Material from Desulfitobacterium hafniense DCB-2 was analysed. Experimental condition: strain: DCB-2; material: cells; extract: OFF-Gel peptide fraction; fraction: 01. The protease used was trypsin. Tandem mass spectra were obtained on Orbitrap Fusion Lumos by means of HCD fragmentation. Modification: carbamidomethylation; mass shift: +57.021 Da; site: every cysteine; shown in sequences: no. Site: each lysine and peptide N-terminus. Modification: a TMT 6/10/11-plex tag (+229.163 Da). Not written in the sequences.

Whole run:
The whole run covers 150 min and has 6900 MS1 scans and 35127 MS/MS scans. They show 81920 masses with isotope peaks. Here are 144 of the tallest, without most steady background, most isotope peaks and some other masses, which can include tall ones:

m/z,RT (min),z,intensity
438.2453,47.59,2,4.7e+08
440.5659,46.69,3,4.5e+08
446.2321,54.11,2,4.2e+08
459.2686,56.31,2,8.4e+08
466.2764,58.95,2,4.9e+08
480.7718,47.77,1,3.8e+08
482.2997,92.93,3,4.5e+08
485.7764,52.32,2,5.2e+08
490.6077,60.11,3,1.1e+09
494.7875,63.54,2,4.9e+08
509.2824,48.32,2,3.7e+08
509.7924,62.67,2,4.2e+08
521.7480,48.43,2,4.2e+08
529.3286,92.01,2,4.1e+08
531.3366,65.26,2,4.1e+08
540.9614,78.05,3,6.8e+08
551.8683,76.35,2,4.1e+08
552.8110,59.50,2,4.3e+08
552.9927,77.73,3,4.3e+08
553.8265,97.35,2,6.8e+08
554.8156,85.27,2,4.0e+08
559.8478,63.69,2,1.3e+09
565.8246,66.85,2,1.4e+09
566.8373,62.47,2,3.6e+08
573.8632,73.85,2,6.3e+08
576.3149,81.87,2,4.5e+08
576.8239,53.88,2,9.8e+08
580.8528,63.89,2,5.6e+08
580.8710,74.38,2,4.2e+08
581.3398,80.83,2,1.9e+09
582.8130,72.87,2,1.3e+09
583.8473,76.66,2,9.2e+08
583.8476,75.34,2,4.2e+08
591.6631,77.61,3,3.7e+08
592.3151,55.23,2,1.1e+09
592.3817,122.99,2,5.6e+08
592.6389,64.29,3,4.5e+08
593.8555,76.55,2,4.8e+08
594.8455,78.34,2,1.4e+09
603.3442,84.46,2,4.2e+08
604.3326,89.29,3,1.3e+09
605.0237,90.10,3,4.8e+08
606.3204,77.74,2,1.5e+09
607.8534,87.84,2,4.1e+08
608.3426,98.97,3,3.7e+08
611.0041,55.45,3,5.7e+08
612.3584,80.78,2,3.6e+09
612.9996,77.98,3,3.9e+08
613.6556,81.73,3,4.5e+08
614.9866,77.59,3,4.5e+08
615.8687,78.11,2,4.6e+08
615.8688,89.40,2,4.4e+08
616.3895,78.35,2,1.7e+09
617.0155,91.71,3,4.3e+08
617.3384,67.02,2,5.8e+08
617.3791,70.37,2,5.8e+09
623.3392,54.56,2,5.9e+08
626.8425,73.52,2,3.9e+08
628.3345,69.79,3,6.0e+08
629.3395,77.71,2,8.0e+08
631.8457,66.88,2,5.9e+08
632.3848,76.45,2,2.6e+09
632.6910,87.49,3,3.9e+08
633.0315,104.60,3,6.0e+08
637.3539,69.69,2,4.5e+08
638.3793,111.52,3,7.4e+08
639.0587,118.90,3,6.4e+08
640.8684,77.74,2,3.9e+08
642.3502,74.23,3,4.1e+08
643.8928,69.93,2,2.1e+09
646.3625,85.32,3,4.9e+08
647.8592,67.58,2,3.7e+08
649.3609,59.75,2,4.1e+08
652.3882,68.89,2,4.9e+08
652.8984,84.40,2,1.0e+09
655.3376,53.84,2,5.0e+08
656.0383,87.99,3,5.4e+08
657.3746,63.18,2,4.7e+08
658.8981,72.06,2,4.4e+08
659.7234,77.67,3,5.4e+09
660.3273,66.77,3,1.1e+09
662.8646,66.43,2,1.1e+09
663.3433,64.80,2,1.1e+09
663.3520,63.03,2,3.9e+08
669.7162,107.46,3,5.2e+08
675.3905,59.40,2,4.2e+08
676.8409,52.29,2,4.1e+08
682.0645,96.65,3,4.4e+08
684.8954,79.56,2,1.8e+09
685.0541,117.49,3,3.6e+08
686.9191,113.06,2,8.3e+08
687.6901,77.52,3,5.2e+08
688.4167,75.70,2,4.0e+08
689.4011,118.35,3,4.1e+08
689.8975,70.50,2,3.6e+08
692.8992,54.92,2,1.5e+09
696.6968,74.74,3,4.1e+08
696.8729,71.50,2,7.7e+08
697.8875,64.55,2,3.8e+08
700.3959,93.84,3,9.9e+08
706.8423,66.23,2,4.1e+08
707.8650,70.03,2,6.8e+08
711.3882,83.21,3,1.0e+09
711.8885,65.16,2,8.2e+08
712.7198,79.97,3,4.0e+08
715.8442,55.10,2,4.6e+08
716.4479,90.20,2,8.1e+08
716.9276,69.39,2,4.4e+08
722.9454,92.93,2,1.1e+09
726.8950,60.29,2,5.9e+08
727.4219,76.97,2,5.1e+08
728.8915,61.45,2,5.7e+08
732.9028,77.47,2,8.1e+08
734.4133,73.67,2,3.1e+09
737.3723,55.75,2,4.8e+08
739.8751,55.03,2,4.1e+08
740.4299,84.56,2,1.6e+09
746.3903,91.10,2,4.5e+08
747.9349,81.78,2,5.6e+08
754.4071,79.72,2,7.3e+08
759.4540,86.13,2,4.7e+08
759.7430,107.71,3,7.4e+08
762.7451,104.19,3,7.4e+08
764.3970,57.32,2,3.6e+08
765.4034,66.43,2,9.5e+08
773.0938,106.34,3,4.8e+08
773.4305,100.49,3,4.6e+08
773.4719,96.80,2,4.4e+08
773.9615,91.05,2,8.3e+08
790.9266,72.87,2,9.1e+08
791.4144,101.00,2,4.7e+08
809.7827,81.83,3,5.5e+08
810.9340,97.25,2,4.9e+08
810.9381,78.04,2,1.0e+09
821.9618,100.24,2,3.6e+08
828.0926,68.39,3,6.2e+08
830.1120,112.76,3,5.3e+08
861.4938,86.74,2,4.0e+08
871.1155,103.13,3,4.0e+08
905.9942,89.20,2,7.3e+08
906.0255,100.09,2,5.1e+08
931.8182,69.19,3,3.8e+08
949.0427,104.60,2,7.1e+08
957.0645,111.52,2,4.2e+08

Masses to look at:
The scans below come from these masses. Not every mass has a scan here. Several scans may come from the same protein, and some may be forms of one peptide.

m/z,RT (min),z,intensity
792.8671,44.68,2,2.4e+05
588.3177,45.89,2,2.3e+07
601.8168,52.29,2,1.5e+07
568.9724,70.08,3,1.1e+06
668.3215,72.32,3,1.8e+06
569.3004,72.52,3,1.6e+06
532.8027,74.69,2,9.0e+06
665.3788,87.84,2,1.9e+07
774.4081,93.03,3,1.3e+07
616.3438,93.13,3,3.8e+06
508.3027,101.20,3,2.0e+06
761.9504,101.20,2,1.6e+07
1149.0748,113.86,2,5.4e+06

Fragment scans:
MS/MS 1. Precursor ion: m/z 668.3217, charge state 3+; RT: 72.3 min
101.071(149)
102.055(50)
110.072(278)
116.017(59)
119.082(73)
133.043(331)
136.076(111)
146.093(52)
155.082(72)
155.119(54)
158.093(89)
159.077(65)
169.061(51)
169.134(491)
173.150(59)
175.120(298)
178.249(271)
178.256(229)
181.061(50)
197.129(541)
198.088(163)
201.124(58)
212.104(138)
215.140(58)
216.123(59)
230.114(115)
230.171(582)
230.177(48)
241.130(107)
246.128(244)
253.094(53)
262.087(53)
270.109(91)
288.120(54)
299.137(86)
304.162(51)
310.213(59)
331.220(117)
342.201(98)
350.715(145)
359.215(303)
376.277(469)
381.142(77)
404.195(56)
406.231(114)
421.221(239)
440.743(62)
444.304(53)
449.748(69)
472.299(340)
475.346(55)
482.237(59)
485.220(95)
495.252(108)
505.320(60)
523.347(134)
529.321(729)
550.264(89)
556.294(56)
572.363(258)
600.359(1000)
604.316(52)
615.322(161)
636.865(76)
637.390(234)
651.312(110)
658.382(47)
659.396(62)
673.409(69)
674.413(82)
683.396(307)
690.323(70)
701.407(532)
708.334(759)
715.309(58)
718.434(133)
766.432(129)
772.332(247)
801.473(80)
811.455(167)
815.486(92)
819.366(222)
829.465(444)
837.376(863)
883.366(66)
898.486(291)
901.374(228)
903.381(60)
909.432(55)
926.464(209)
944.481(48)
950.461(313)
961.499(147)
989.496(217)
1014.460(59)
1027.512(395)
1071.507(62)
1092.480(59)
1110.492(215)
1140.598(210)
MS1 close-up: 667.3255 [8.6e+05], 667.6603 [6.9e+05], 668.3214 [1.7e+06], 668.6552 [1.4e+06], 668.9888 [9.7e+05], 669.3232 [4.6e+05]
Peak assignments:
b4	600.359
y7-64	837.376
y6-64	708.334
b3	529.321
intact tag	230.171
b5	701.407
b6	829.465
b2	472.299
immonium C(cam)	133.043
y8-64	950.461
b5-18	683.396
b1	359.215
y1	175.120
a4	572.363
y6	772.332
y3-64	421.221
y7	901.374
b7	989.496
y9-64	1110.492
b6-18	811.455
immonium Q	101.071
a7	961.499
int. GAT-18	212.104
a1	331.220
int. GAT	230.114
immonium Y	136.076
y5-64	651.312
y3	485.220
int. EGT-18	270.109
y1-17	158.093
y4-64	550.264
a6	801.473
a5	673.409
y7-18	883.366
y8	1014.460
y5	715.309
int. EGT	288.120
a2	444.304
immonium E	102.055
Candidates:
* ELGATQCIEGTEYM[+15.9949]R (confidence 0.99)
From: Cytochrome c family protein (Dhaf_0258, B8G0Q7)

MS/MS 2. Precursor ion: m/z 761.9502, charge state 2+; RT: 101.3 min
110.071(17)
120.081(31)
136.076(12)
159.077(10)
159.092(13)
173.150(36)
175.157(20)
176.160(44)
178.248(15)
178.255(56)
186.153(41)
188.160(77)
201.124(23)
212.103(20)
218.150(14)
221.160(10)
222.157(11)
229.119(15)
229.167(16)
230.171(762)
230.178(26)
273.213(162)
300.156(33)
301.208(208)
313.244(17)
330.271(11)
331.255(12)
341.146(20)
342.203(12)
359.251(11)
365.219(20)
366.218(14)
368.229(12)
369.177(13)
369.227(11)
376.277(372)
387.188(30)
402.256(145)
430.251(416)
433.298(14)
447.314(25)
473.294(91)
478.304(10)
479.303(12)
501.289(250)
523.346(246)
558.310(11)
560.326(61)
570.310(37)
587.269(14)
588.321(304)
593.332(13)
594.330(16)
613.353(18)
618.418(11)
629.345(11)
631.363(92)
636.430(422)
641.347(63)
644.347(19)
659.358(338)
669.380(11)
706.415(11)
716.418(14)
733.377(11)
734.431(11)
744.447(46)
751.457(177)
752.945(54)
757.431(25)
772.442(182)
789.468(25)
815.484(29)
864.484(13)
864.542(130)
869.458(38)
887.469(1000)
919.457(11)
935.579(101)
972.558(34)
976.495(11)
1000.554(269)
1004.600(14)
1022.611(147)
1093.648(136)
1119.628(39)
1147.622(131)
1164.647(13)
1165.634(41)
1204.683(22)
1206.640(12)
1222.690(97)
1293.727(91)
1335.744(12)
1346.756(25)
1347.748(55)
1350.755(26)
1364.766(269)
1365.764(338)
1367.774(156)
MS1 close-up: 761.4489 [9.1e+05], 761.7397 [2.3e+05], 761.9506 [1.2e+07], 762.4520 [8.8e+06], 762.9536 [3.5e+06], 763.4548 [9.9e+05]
Peak assignments:
b7	887.469
intact tag	230.171
y3	636.430
b2	430.251
y1	376.277
b5	659.358
b4	588.321
b8	1000.554
b3	501.289
y2	523.346
b1	301.208
b6	772.442
y4	751.457
a1	273.213
y7	1022.611
a2	402.256
y8	1093.648
b9	1147.622
y5	864.542
y6	935.579
y9	1222.690
a5	631.363
a3	473.294
b5-18	641.347
a4	560.326
precursor-18(2+)	752.945
a6	744.447
a9	1119.628
b7-18	869.458
b4-18	570.310
a8	972.558
int. ALD	300.156
immonium F	120.081
int. SALD	387.188
int. LD-28	201.124
y9-18	1204.683
int. LD	229.119
y7-18	1004.600
int. LDL	342.203
y4-17	734.431
y1-17	359.251
y3-18	618.418
int. AS	159.077
Candidates:
* AEASALDLFK (confidence 0.99)
From: ATP phosphoribosyltransferase regulatory subunit (hisZ, B8FP16)

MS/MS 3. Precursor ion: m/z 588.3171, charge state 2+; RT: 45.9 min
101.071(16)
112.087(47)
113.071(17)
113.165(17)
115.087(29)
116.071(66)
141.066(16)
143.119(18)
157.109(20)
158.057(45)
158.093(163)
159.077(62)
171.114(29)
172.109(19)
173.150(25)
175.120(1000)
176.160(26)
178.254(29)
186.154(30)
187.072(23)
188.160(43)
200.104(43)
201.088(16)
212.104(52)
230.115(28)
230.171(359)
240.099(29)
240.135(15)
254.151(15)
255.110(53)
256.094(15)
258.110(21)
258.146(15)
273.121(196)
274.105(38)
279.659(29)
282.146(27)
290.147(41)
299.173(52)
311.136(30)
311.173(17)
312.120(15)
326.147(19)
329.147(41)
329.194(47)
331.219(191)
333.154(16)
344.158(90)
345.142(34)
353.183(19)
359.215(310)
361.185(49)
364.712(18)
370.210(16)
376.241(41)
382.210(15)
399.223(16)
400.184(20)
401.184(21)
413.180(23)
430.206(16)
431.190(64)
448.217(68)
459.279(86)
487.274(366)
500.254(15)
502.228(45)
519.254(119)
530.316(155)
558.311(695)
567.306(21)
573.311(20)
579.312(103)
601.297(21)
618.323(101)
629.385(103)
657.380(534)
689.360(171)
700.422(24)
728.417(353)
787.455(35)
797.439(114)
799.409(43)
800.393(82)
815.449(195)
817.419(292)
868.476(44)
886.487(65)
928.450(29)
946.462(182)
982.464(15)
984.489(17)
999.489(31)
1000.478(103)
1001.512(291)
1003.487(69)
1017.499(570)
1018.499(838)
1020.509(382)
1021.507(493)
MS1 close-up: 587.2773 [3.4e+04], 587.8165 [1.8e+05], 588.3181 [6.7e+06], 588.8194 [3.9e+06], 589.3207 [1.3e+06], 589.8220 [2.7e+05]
Peak assignments:
y1	175.120
b3	558.311
b4	657.380
b2	487.274
intact tag	230.171
b5	728.417
b1	359.215
y8	817.419
b8	1001.512
y2-17	273.121
b6	815.449
a1	331.219
y7	689.360
y1-17	158.093
a3	530.316
y5	519.254
b6-18	797.439
a4	629.385
precursor-18(2+)	579.312
y6	618.323
y3-17	344.158
a2	459.279
y8-17	800.393
y4	448.217
b7	886.487
y4-17	431.190
int. AS	159.077
int. QAV	299.173
int. ASA-18	212.104
y3	361.185
immonium R-17	112.087
y5-17	502.228
b7-18	868.476
y8-18	799.409
int. QA	200.104
y2	290.147
int. SAD	274.105
a6	787.455
int. ASAD	345.142
int. AV	171.114
int. ASA	230.115
a5	700.422
int. AD	187.072
y6-17	601.297
y1-18	157.109
int. QA-28	172.109
int. AV-28	143.119
b8-17	984.489
int. QAVA	370.210
int. AS-18	141.066
immonium Q	101.071
y4-18	430.206
int. VAS	258.146
int. VAS-18	240.135
int. SAD-18	256.094
Candidates:
* EQAVASADR (confidence 0.99)
From: ATP phosphoribosyltransferase regulatory subunit (hisZ, B8FP16)

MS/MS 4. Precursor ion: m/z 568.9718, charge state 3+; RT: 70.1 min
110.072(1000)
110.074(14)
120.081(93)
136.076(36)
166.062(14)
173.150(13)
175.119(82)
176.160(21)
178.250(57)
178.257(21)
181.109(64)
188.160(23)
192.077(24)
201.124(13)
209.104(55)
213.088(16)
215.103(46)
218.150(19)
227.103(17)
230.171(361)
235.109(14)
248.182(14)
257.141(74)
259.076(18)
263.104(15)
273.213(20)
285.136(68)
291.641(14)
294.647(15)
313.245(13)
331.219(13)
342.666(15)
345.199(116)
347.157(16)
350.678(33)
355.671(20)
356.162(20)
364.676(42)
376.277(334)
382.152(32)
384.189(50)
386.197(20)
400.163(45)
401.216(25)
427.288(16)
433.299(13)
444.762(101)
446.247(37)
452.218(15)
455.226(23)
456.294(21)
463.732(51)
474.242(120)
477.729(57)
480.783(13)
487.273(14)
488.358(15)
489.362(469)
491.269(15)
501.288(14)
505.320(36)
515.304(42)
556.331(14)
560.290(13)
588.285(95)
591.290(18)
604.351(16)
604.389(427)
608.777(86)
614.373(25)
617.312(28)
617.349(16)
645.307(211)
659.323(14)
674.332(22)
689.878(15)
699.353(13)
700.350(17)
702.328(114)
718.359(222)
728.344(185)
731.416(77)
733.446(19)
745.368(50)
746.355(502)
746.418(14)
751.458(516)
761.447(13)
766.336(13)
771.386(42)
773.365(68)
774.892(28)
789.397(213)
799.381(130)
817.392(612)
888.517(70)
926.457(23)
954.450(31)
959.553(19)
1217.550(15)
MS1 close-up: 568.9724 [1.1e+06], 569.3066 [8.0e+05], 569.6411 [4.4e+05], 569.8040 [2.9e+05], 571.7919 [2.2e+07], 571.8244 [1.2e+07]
Peak assignments:
immonium H	110.072
b6	817.392
y4	751.458
b5	746.355
y2	489.362
y3	604.389
intact tag	230.171
y1	376.277
a5	718.359
a6	789.397
b4	645.307
b5-18	728.344
b6-18	799.381
b2	474.242
b1	345.199
y5(2+)	444.762
b3	588.285
immonium F	120.081
b9(2+)	608.777
int. HF-28	257.141
y5	888.517
int. HF	285.136
int. AH-28	181.109
b7(2+)	477.729
int. AH	209.104
int. HFD	400.163
a2	446.247
b7	954.450
a4	617.312
a7	926.457
y4-18	733.446
y6	959.553
int. FD	263.104
int. FD-28	235.109
a3	560.290
Candidates:
* DENGTAHFDLK (confidence 0.99)
From: DUF177 domain-containing protein (Dhaf_3825, B8FRT1)

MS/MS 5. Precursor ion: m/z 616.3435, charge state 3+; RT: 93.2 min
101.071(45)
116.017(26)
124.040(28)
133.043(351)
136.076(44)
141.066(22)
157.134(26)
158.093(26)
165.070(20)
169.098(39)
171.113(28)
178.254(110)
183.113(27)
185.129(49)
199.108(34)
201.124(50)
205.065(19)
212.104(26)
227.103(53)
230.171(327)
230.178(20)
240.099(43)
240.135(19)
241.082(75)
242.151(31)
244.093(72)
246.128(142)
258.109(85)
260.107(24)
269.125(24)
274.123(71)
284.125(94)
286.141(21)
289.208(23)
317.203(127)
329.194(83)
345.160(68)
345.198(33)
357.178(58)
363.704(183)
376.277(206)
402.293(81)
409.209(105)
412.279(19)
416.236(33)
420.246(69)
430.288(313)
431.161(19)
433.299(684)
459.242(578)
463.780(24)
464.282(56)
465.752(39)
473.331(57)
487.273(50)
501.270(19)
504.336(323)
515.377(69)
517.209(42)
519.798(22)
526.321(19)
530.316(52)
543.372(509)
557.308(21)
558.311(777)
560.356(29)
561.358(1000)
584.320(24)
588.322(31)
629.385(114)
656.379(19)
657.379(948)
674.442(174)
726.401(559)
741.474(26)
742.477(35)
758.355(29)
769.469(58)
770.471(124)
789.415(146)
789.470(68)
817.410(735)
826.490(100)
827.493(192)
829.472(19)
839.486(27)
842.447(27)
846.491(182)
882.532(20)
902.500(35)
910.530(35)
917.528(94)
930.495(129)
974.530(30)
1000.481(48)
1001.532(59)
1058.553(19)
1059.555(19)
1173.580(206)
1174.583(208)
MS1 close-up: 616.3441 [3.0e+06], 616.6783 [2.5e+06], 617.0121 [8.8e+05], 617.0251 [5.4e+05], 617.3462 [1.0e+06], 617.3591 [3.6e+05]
Peak assignments:
y4	561.358
b5	657.379
b4	558.311
b6	817.410
y2	433.299
b3	459.242
immonium C(cam)	133.043
intact tag	230.171
y3	504.336
b10 13C	1174.583
b10	1173.580
y1	376.277
y7	846.491
y5	674.442
a6	789.415
int. CL-28	246.128
b7	930.495
a5	629.385
y8	917.528
int. AGD	244.093
int. CL	274.123
y6	789.470
int. CLA	345.160
b8	1001.532
int. LAGD	357.178
a4	530.316
int. LA	185.129
a7	902.500
int. LAG	242.151
int. LG	171.113
int. LA-28	157.134
int. VC	260.107
int. GDL	286.141
b9 13C	1059.555
b9	1058.553
y7-17	829.472
Candidates:
* GGDVVCLAGDLGAGK (confidence 0.99)
From: tRNA threonylcarbamoyladenosine biosynthesis protein TsaE (Dhaf_1390, B8G2C8)

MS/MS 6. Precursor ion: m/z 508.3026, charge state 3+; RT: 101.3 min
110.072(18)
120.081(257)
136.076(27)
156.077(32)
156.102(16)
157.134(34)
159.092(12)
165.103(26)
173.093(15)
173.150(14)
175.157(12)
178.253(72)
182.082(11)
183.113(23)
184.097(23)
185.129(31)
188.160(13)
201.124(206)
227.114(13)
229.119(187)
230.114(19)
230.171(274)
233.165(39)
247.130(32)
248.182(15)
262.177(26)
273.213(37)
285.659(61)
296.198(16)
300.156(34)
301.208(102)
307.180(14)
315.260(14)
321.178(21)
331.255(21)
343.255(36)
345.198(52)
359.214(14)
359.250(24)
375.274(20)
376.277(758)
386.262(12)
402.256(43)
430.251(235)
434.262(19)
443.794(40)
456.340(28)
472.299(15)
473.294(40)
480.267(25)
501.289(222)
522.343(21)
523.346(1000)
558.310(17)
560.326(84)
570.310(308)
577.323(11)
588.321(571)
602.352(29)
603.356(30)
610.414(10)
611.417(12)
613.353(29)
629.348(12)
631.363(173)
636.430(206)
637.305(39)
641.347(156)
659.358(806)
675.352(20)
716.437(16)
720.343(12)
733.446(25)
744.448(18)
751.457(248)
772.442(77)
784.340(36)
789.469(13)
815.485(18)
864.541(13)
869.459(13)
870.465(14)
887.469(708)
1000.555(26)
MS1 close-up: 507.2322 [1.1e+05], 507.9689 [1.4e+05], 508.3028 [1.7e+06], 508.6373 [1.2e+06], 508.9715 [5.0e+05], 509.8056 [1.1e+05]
The same neutral mass as scan 2, in a different charge state and at about the same time. Recurring here: scan 2's b6, b7, b8, y1, y2, y3, y4 and y5.
Peak assignments:
y2	523.346
b5	659.358
y1	376.277
b7	887.469
b4	588.321
b4-18	570.310
intact tag	230.171
immonium F	120.081
y4	751.457
b2	430.251
b3	501.289
y3	636.430
int. LD-28	201.124
int. LD	229.119
a5	631.363
b5-18	641.347
b1	301.208
a4	560.326
b6	772.442
a2	402.256
a3	473.294
a1	273.213
int. ALD	300.156
int. AL-28	157.134
int. AL	185.129
y2(2+)	262.177
b8	1000.555
y4-18	733.446
y1-17	359.250
int. ASA	230.114
a6	744.448
b7-18 13C	870.465
b7-18	869.459
y5	864.541
Candidates:
* AEASALDLFK (confidence 0.99)
From: ATP phosphoribosyltransferase regulatory subunit (hisZ, B8FP16)

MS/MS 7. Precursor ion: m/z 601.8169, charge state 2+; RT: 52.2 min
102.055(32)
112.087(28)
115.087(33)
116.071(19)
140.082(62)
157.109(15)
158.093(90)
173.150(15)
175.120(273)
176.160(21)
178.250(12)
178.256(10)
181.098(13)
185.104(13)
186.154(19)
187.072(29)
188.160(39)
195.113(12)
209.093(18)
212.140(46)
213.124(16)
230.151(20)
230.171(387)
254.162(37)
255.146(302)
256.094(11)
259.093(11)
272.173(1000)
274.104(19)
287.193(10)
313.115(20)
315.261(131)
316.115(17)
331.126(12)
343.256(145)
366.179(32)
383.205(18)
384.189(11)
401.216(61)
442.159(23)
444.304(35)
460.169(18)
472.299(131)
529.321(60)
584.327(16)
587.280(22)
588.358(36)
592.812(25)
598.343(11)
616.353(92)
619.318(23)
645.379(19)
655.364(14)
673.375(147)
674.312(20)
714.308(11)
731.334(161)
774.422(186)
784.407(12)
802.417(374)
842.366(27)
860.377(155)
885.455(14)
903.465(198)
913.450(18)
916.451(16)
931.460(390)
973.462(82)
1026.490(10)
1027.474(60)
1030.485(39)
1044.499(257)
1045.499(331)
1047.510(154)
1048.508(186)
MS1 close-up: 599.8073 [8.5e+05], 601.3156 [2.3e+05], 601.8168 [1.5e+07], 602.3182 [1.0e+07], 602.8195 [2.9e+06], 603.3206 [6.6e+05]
Peak assignments:
y2	272.173
b7	931.460
intact tag	230.171
b6	802.417
y2-17	255.146
y1	175.120
a7	903.465
a6	774.422
y7	731.334
y8	860.377
b5	673.375
b1	343.256
a1	315.261
b2	472.299
b4	616.353
y1-17	158.093
y3	401.216
b3	529.321
y2-18	254.162
a4	588.358
a2	444.304
immonium E	102.055
int. EG	187.072
immonium R-17	112.087
y8-18	842.366
precursor-18(2+)	592.812
y5	587.280
y6	674.312
int. EGS	274.104
a5	645.379
b7-18	913.450
y3-18	383.205
int. GEE	316.115
y1-18	157.109
b5-18	655.364
int. EGSG	331.126
b6-18	784.407
b4-18	598.343
y3-17	384.189
int. EE	259.093
int. EGS-18	256.094
y7-17	714.308
Candidates:
* IEGSGEEPR (confidence 0.99)
From: tRNA threonylcarbamoyladenosine biosynthesis protein TsaE (Dhaf_1390, B8G2C8)

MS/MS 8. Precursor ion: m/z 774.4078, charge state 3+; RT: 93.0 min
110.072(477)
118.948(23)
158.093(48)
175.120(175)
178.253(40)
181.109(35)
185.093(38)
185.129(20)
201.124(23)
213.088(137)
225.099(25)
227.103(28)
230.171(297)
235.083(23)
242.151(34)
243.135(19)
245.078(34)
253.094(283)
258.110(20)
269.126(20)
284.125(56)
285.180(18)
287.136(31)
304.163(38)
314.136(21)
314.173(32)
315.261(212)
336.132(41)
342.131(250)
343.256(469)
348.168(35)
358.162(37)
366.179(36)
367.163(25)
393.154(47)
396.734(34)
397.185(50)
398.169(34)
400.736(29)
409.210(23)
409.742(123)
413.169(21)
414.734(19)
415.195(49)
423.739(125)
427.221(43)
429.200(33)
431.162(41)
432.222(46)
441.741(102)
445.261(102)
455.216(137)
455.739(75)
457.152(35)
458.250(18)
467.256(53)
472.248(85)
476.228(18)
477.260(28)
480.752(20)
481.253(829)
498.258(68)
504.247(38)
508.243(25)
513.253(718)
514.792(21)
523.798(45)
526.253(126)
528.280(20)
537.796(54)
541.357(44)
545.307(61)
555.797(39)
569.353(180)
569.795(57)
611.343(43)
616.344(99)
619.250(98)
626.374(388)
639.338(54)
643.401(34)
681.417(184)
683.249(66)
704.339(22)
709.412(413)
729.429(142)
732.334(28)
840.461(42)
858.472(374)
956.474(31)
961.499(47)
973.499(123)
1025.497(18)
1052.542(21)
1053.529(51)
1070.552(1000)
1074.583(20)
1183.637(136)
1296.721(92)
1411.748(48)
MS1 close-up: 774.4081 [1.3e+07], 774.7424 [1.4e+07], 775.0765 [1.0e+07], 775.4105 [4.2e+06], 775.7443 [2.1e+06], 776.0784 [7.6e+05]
Peak assignments:
y9	1070.552
b7(2+)	513.253
immonium H	110.072
b1	343.256
b5-64	709.412
b4	626.374
y7	858.472
intact tag	230.171
int. HD	253.094
int. PDE	342.131
a1	315.261
b3	569.353
y1	175.120
y6	729.429
int. LPDE	455.216
int. PD	213.088
y10	1183.637
int. PDELA	526.253
y8	973.499
y5	616.344
y11	1296.721
b6(2+)	455.739
int. PEGM[+15.9949]HD	683.249
y4	545.307
b8(2+)	569.795
int. PEG	284.125
int. PDELAL	639.338
y9-17	1053.529
y3-17	415.195
y12	1411.748
y1-17	158.093
b7-64	961.499
y3	432.222
a3	541.357
y7-18	840.461
int. PEGM[+15.9949]	431.162
int. PD-28	185.093
b7-18(2+)	504.247
y2	304.163
int. DEL	358.162
int. HDL	366.179
int. GM[+15.9949]HD	457.152
int. LQ	242.151
int. DE	245.078
int. DELA	429.200
int. ELA	314.173
y8-17	956.474
y2-17	287.136
int. PE	227.103
int. HD-28	225.099
y9-18	1052.542
int. QE	258.110
int. LA	185.129
y4-17	528.280
b8-64	1074.583
int. EL	243.135
b7	1025.497
Candidates:
* IPEGM[+15.9949]HDLLPDELALQER (confidence 0.99)
From: ATP phosphoribosyltransferase regulatory subunit (hisZ, B8FP16)

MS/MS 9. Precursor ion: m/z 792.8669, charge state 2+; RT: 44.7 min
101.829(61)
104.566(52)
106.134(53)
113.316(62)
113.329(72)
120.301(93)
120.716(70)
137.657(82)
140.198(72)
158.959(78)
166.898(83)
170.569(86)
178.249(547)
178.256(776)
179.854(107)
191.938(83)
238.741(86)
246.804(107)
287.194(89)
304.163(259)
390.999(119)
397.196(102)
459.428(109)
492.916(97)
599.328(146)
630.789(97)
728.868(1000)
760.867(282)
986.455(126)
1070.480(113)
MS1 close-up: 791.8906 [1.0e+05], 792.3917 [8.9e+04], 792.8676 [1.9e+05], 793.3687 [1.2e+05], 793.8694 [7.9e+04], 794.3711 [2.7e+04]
Peak assignments: none made
Candidates: no peptide assigned

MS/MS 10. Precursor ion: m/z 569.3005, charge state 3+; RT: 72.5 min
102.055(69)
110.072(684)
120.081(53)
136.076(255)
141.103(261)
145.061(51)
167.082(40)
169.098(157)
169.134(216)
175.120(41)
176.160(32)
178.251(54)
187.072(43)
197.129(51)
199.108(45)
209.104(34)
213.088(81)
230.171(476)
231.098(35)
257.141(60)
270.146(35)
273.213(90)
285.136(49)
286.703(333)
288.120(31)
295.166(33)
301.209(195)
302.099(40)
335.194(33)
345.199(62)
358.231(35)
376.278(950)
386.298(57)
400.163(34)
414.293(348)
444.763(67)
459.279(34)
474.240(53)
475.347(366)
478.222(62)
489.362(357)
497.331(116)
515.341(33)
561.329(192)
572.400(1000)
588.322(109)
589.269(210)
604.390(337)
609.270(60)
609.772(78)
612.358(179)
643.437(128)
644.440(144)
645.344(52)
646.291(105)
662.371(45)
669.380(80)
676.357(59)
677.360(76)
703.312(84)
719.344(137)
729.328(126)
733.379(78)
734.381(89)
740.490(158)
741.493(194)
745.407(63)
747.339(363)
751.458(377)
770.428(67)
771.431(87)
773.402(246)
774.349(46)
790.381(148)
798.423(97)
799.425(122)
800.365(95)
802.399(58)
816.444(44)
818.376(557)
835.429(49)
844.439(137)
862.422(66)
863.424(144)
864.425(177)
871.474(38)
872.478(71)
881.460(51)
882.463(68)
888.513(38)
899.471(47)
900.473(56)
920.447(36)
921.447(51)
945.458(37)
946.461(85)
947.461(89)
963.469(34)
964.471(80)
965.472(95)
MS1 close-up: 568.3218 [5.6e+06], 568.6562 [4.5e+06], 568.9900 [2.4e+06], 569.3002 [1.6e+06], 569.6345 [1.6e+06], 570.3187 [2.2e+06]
Relative to scan 4, this peptide measures about 0.99 Da heavier. Recurring here: that scan's b1, b2, y1, y2, y3, y4, y5 and y5(2+). Moved by the same mass, divided by the ion's charge: scan 4's b3 to 589.269, b4 to 646.291, b5 to 747.339, b6 to 818.376, b7(2+) to 478.222.
Peak assignments:
y1	376.278
immonium H	110.072
b6	818.376
intact tag	230.171
y4	751.458
b5	747.339
y2	489.362
y3	604.390
b3	589.269
a6	790.381
a5	719.344
b5-18	729.328
b4	646.291
b6-18	800.365
b9(2+) 13C	609.772
immonium E	102.055
y5(2+)	444.763
b1	345.199
b7(2+)	478.222
b9(2+)	609.270
immonium F	120.081
b2	474.240
int. EN[+0.9840]G	302.099
y5	888.513
int. HFD	400.163
Candidates:
* DEN[+0.9840]GTAHFDLK (confidence 0.99)
From: DUF177 domain-containing protein (Dhaf_3825, B8FRT1)

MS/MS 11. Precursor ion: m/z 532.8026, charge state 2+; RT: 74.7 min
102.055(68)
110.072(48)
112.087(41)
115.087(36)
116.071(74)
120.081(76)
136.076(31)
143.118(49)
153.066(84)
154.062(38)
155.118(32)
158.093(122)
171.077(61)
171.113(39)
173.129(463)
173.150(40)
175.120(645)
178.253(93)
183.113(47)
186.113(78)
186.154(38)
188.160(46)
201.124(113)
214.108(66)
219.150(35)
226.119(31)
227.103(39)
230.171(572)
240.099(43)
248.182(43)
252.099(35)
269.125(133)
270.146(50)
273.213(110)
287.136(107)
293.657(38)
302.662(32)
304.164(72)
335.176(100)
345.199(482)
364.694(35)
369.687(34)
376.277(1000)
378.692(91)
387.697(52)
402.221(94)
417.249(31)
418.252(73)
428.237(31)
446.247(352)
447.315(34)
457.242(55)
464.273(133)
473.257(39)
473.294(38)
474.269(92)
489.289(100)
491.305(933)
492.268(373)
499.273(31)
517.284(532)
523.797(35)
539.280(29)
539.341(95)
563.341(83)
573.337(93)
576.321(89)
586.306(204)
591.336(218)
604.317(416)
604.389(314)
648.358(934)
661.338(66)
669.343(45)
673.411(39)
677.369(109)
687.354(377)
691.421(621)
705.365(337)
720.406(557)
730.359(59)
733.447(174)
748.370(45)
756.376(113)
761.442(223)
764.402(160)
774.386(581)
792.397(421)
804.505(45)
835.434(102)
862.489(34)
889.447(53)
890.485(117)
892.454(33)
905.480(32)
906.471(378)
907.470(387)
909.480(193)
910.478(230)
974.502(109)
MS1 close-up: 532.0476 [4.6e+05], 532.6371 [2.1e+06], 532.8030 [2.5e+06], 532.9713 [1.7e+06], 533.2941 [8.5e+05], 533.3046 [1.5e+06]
Peak assignments:
b4	648.358
y1	175.120
intact tag	230.171
y6	720.406
b1	345.199
b2	492.268
b5	761.442
b3	591.336
a5	733.447
a2	464.273
y1-17	158.093
b6	890.485
y2-17	287.136
y5	573.337
y4	474.269
a3	563.341
immonium F	120.081
y2	304.164
immonium E	102.055
y4-17	457.242
immonium R-17	112.087
precursor-18(2+)	523.797
a6	862.489
y3	417.249
Candidates:
* DFVGIER (confidence 0.99)
From: ATP phosphoribosyltransferase regulatory subunit (hisZ, B8FP16)

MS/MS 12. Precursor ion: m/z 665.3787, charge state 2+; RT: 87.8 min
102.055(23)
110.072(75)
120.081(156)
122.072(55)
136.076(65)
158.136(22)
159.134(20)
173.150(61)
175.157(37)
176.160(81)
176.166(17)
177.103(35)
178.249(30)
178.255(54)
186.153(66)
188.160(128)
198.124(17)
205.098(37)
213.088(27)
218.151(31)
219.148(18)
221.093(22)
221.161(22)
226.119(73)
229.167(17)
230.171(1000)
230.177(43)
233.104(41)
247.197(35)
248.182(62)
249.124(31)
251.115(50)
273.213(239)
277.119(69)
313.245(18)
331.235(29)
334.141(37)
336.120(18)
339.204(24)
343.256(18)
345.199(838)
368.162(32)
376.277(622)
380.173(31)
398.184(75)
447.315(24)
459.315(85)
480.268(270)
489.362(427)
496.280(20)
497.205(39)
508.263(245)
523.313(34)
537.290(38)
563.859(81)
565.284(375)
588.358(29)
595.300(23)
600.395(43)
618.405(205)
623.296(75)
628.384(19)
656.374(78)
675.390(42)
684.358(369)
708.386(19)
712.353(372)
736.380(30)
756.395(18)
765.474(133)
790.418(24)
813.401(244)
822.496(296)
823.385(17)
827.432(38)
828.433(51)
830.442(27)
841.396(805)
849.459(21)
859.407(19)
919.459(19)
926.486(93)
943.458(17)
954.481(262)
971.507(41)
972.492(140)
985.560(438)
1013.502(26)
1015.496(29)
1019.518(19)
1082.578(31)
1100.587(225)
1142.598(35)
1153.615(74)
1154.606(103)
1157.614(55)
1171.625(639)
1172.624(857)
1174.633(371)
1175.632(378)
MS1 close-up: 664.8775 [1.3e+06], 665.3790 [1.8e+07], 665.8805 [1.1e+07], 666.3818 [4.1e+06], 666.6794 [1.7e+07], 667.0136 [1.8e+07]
Peak assignments:
intact tag	230.171
b1	345.199
b5	841.396
y1	376.277
y6	985.560
y2	489.362
b3	565.284
b4	712.353
a4	684.358
y5	822.496
a2	480.268
b6	954.481
b2	508.263
a5	813.401
y3	618.405
immonium F	120.081
y4	765.474
a6	926.486
precursor-18(2+)	656.374
int. FE	277.119
immonium Y	136.076
y3-18	600.395
int. YGFE	497.205
a3	537.290
int. GFE	334.141
int. GF	205.098
int. GF-28	177.103
int. YGF	368.162
int. FE-28	249.124
immonium E	102.055
int. YG	221.093
b5-18	823.385
Candidates:
* DYGFELK (confidence 0.99)
From: ATP phosphoribosyltransferase regulatory subunit (hisZ, B8FP16)

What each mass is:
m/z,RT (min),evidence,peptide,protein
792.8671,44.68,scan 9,unlabelled,-
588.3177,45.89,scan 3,EQAVASADR,hisZ
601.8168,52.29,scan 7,IEGSGEEPR,tRNA threonylcarbamoyladenosine biosynthesis protein TsaE (B8G2C8)
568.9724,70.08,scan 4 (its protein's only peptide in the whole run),DENGTAHFDLK,DUF177 domain-containing protein (B8FRT1) (rests on one peptide)
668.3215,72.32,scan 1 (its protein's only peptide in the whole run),ELGATQCIEGTEYM[+15.9949]R,Cytochrome c family protein (B8G0Q7) (rests on one peptide)
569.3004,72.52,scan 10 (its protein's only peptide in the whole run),DEN[+0.9840]GTAHFDLK,DUF177 domain-containing protein (B8FRT1) (rests on one peptide)
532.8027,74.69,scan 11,DFVGIER,hisZ
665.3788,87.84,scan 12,DYGFELK,hisZ
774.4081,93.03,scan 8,IPEGM[+15.9949]HDLLPDELALQER,hisZ
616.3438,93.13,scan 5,GGDVVCLAGDLGAGK,tRNA threonylcarbamoyladenosine biosynthesis protein TsaE (B8G2C8)
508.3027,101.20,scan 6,AEASALDLFK,hisZ
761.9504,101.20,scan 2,AEASALDLFK,hisZ
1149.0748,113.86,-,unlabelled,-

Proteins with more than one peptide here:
- Scans 2, 3, 6, 8, 11 and 12: 5 peptides of ATP phosphoribosyltransferase regulatory subunit (hisZ, B8FP16). These scans cover residues 10-37, 190-196, 200-206 and 365-373 of its 383 residues.
- Scans 5 and 7: 2 peptides of tRNA threonylcarbamoyladenosine biosynthesis protein TsaE (Dhaf_1390, B8G2C8). These scans cover residues 26-40 and 129-137 of its 167 residues.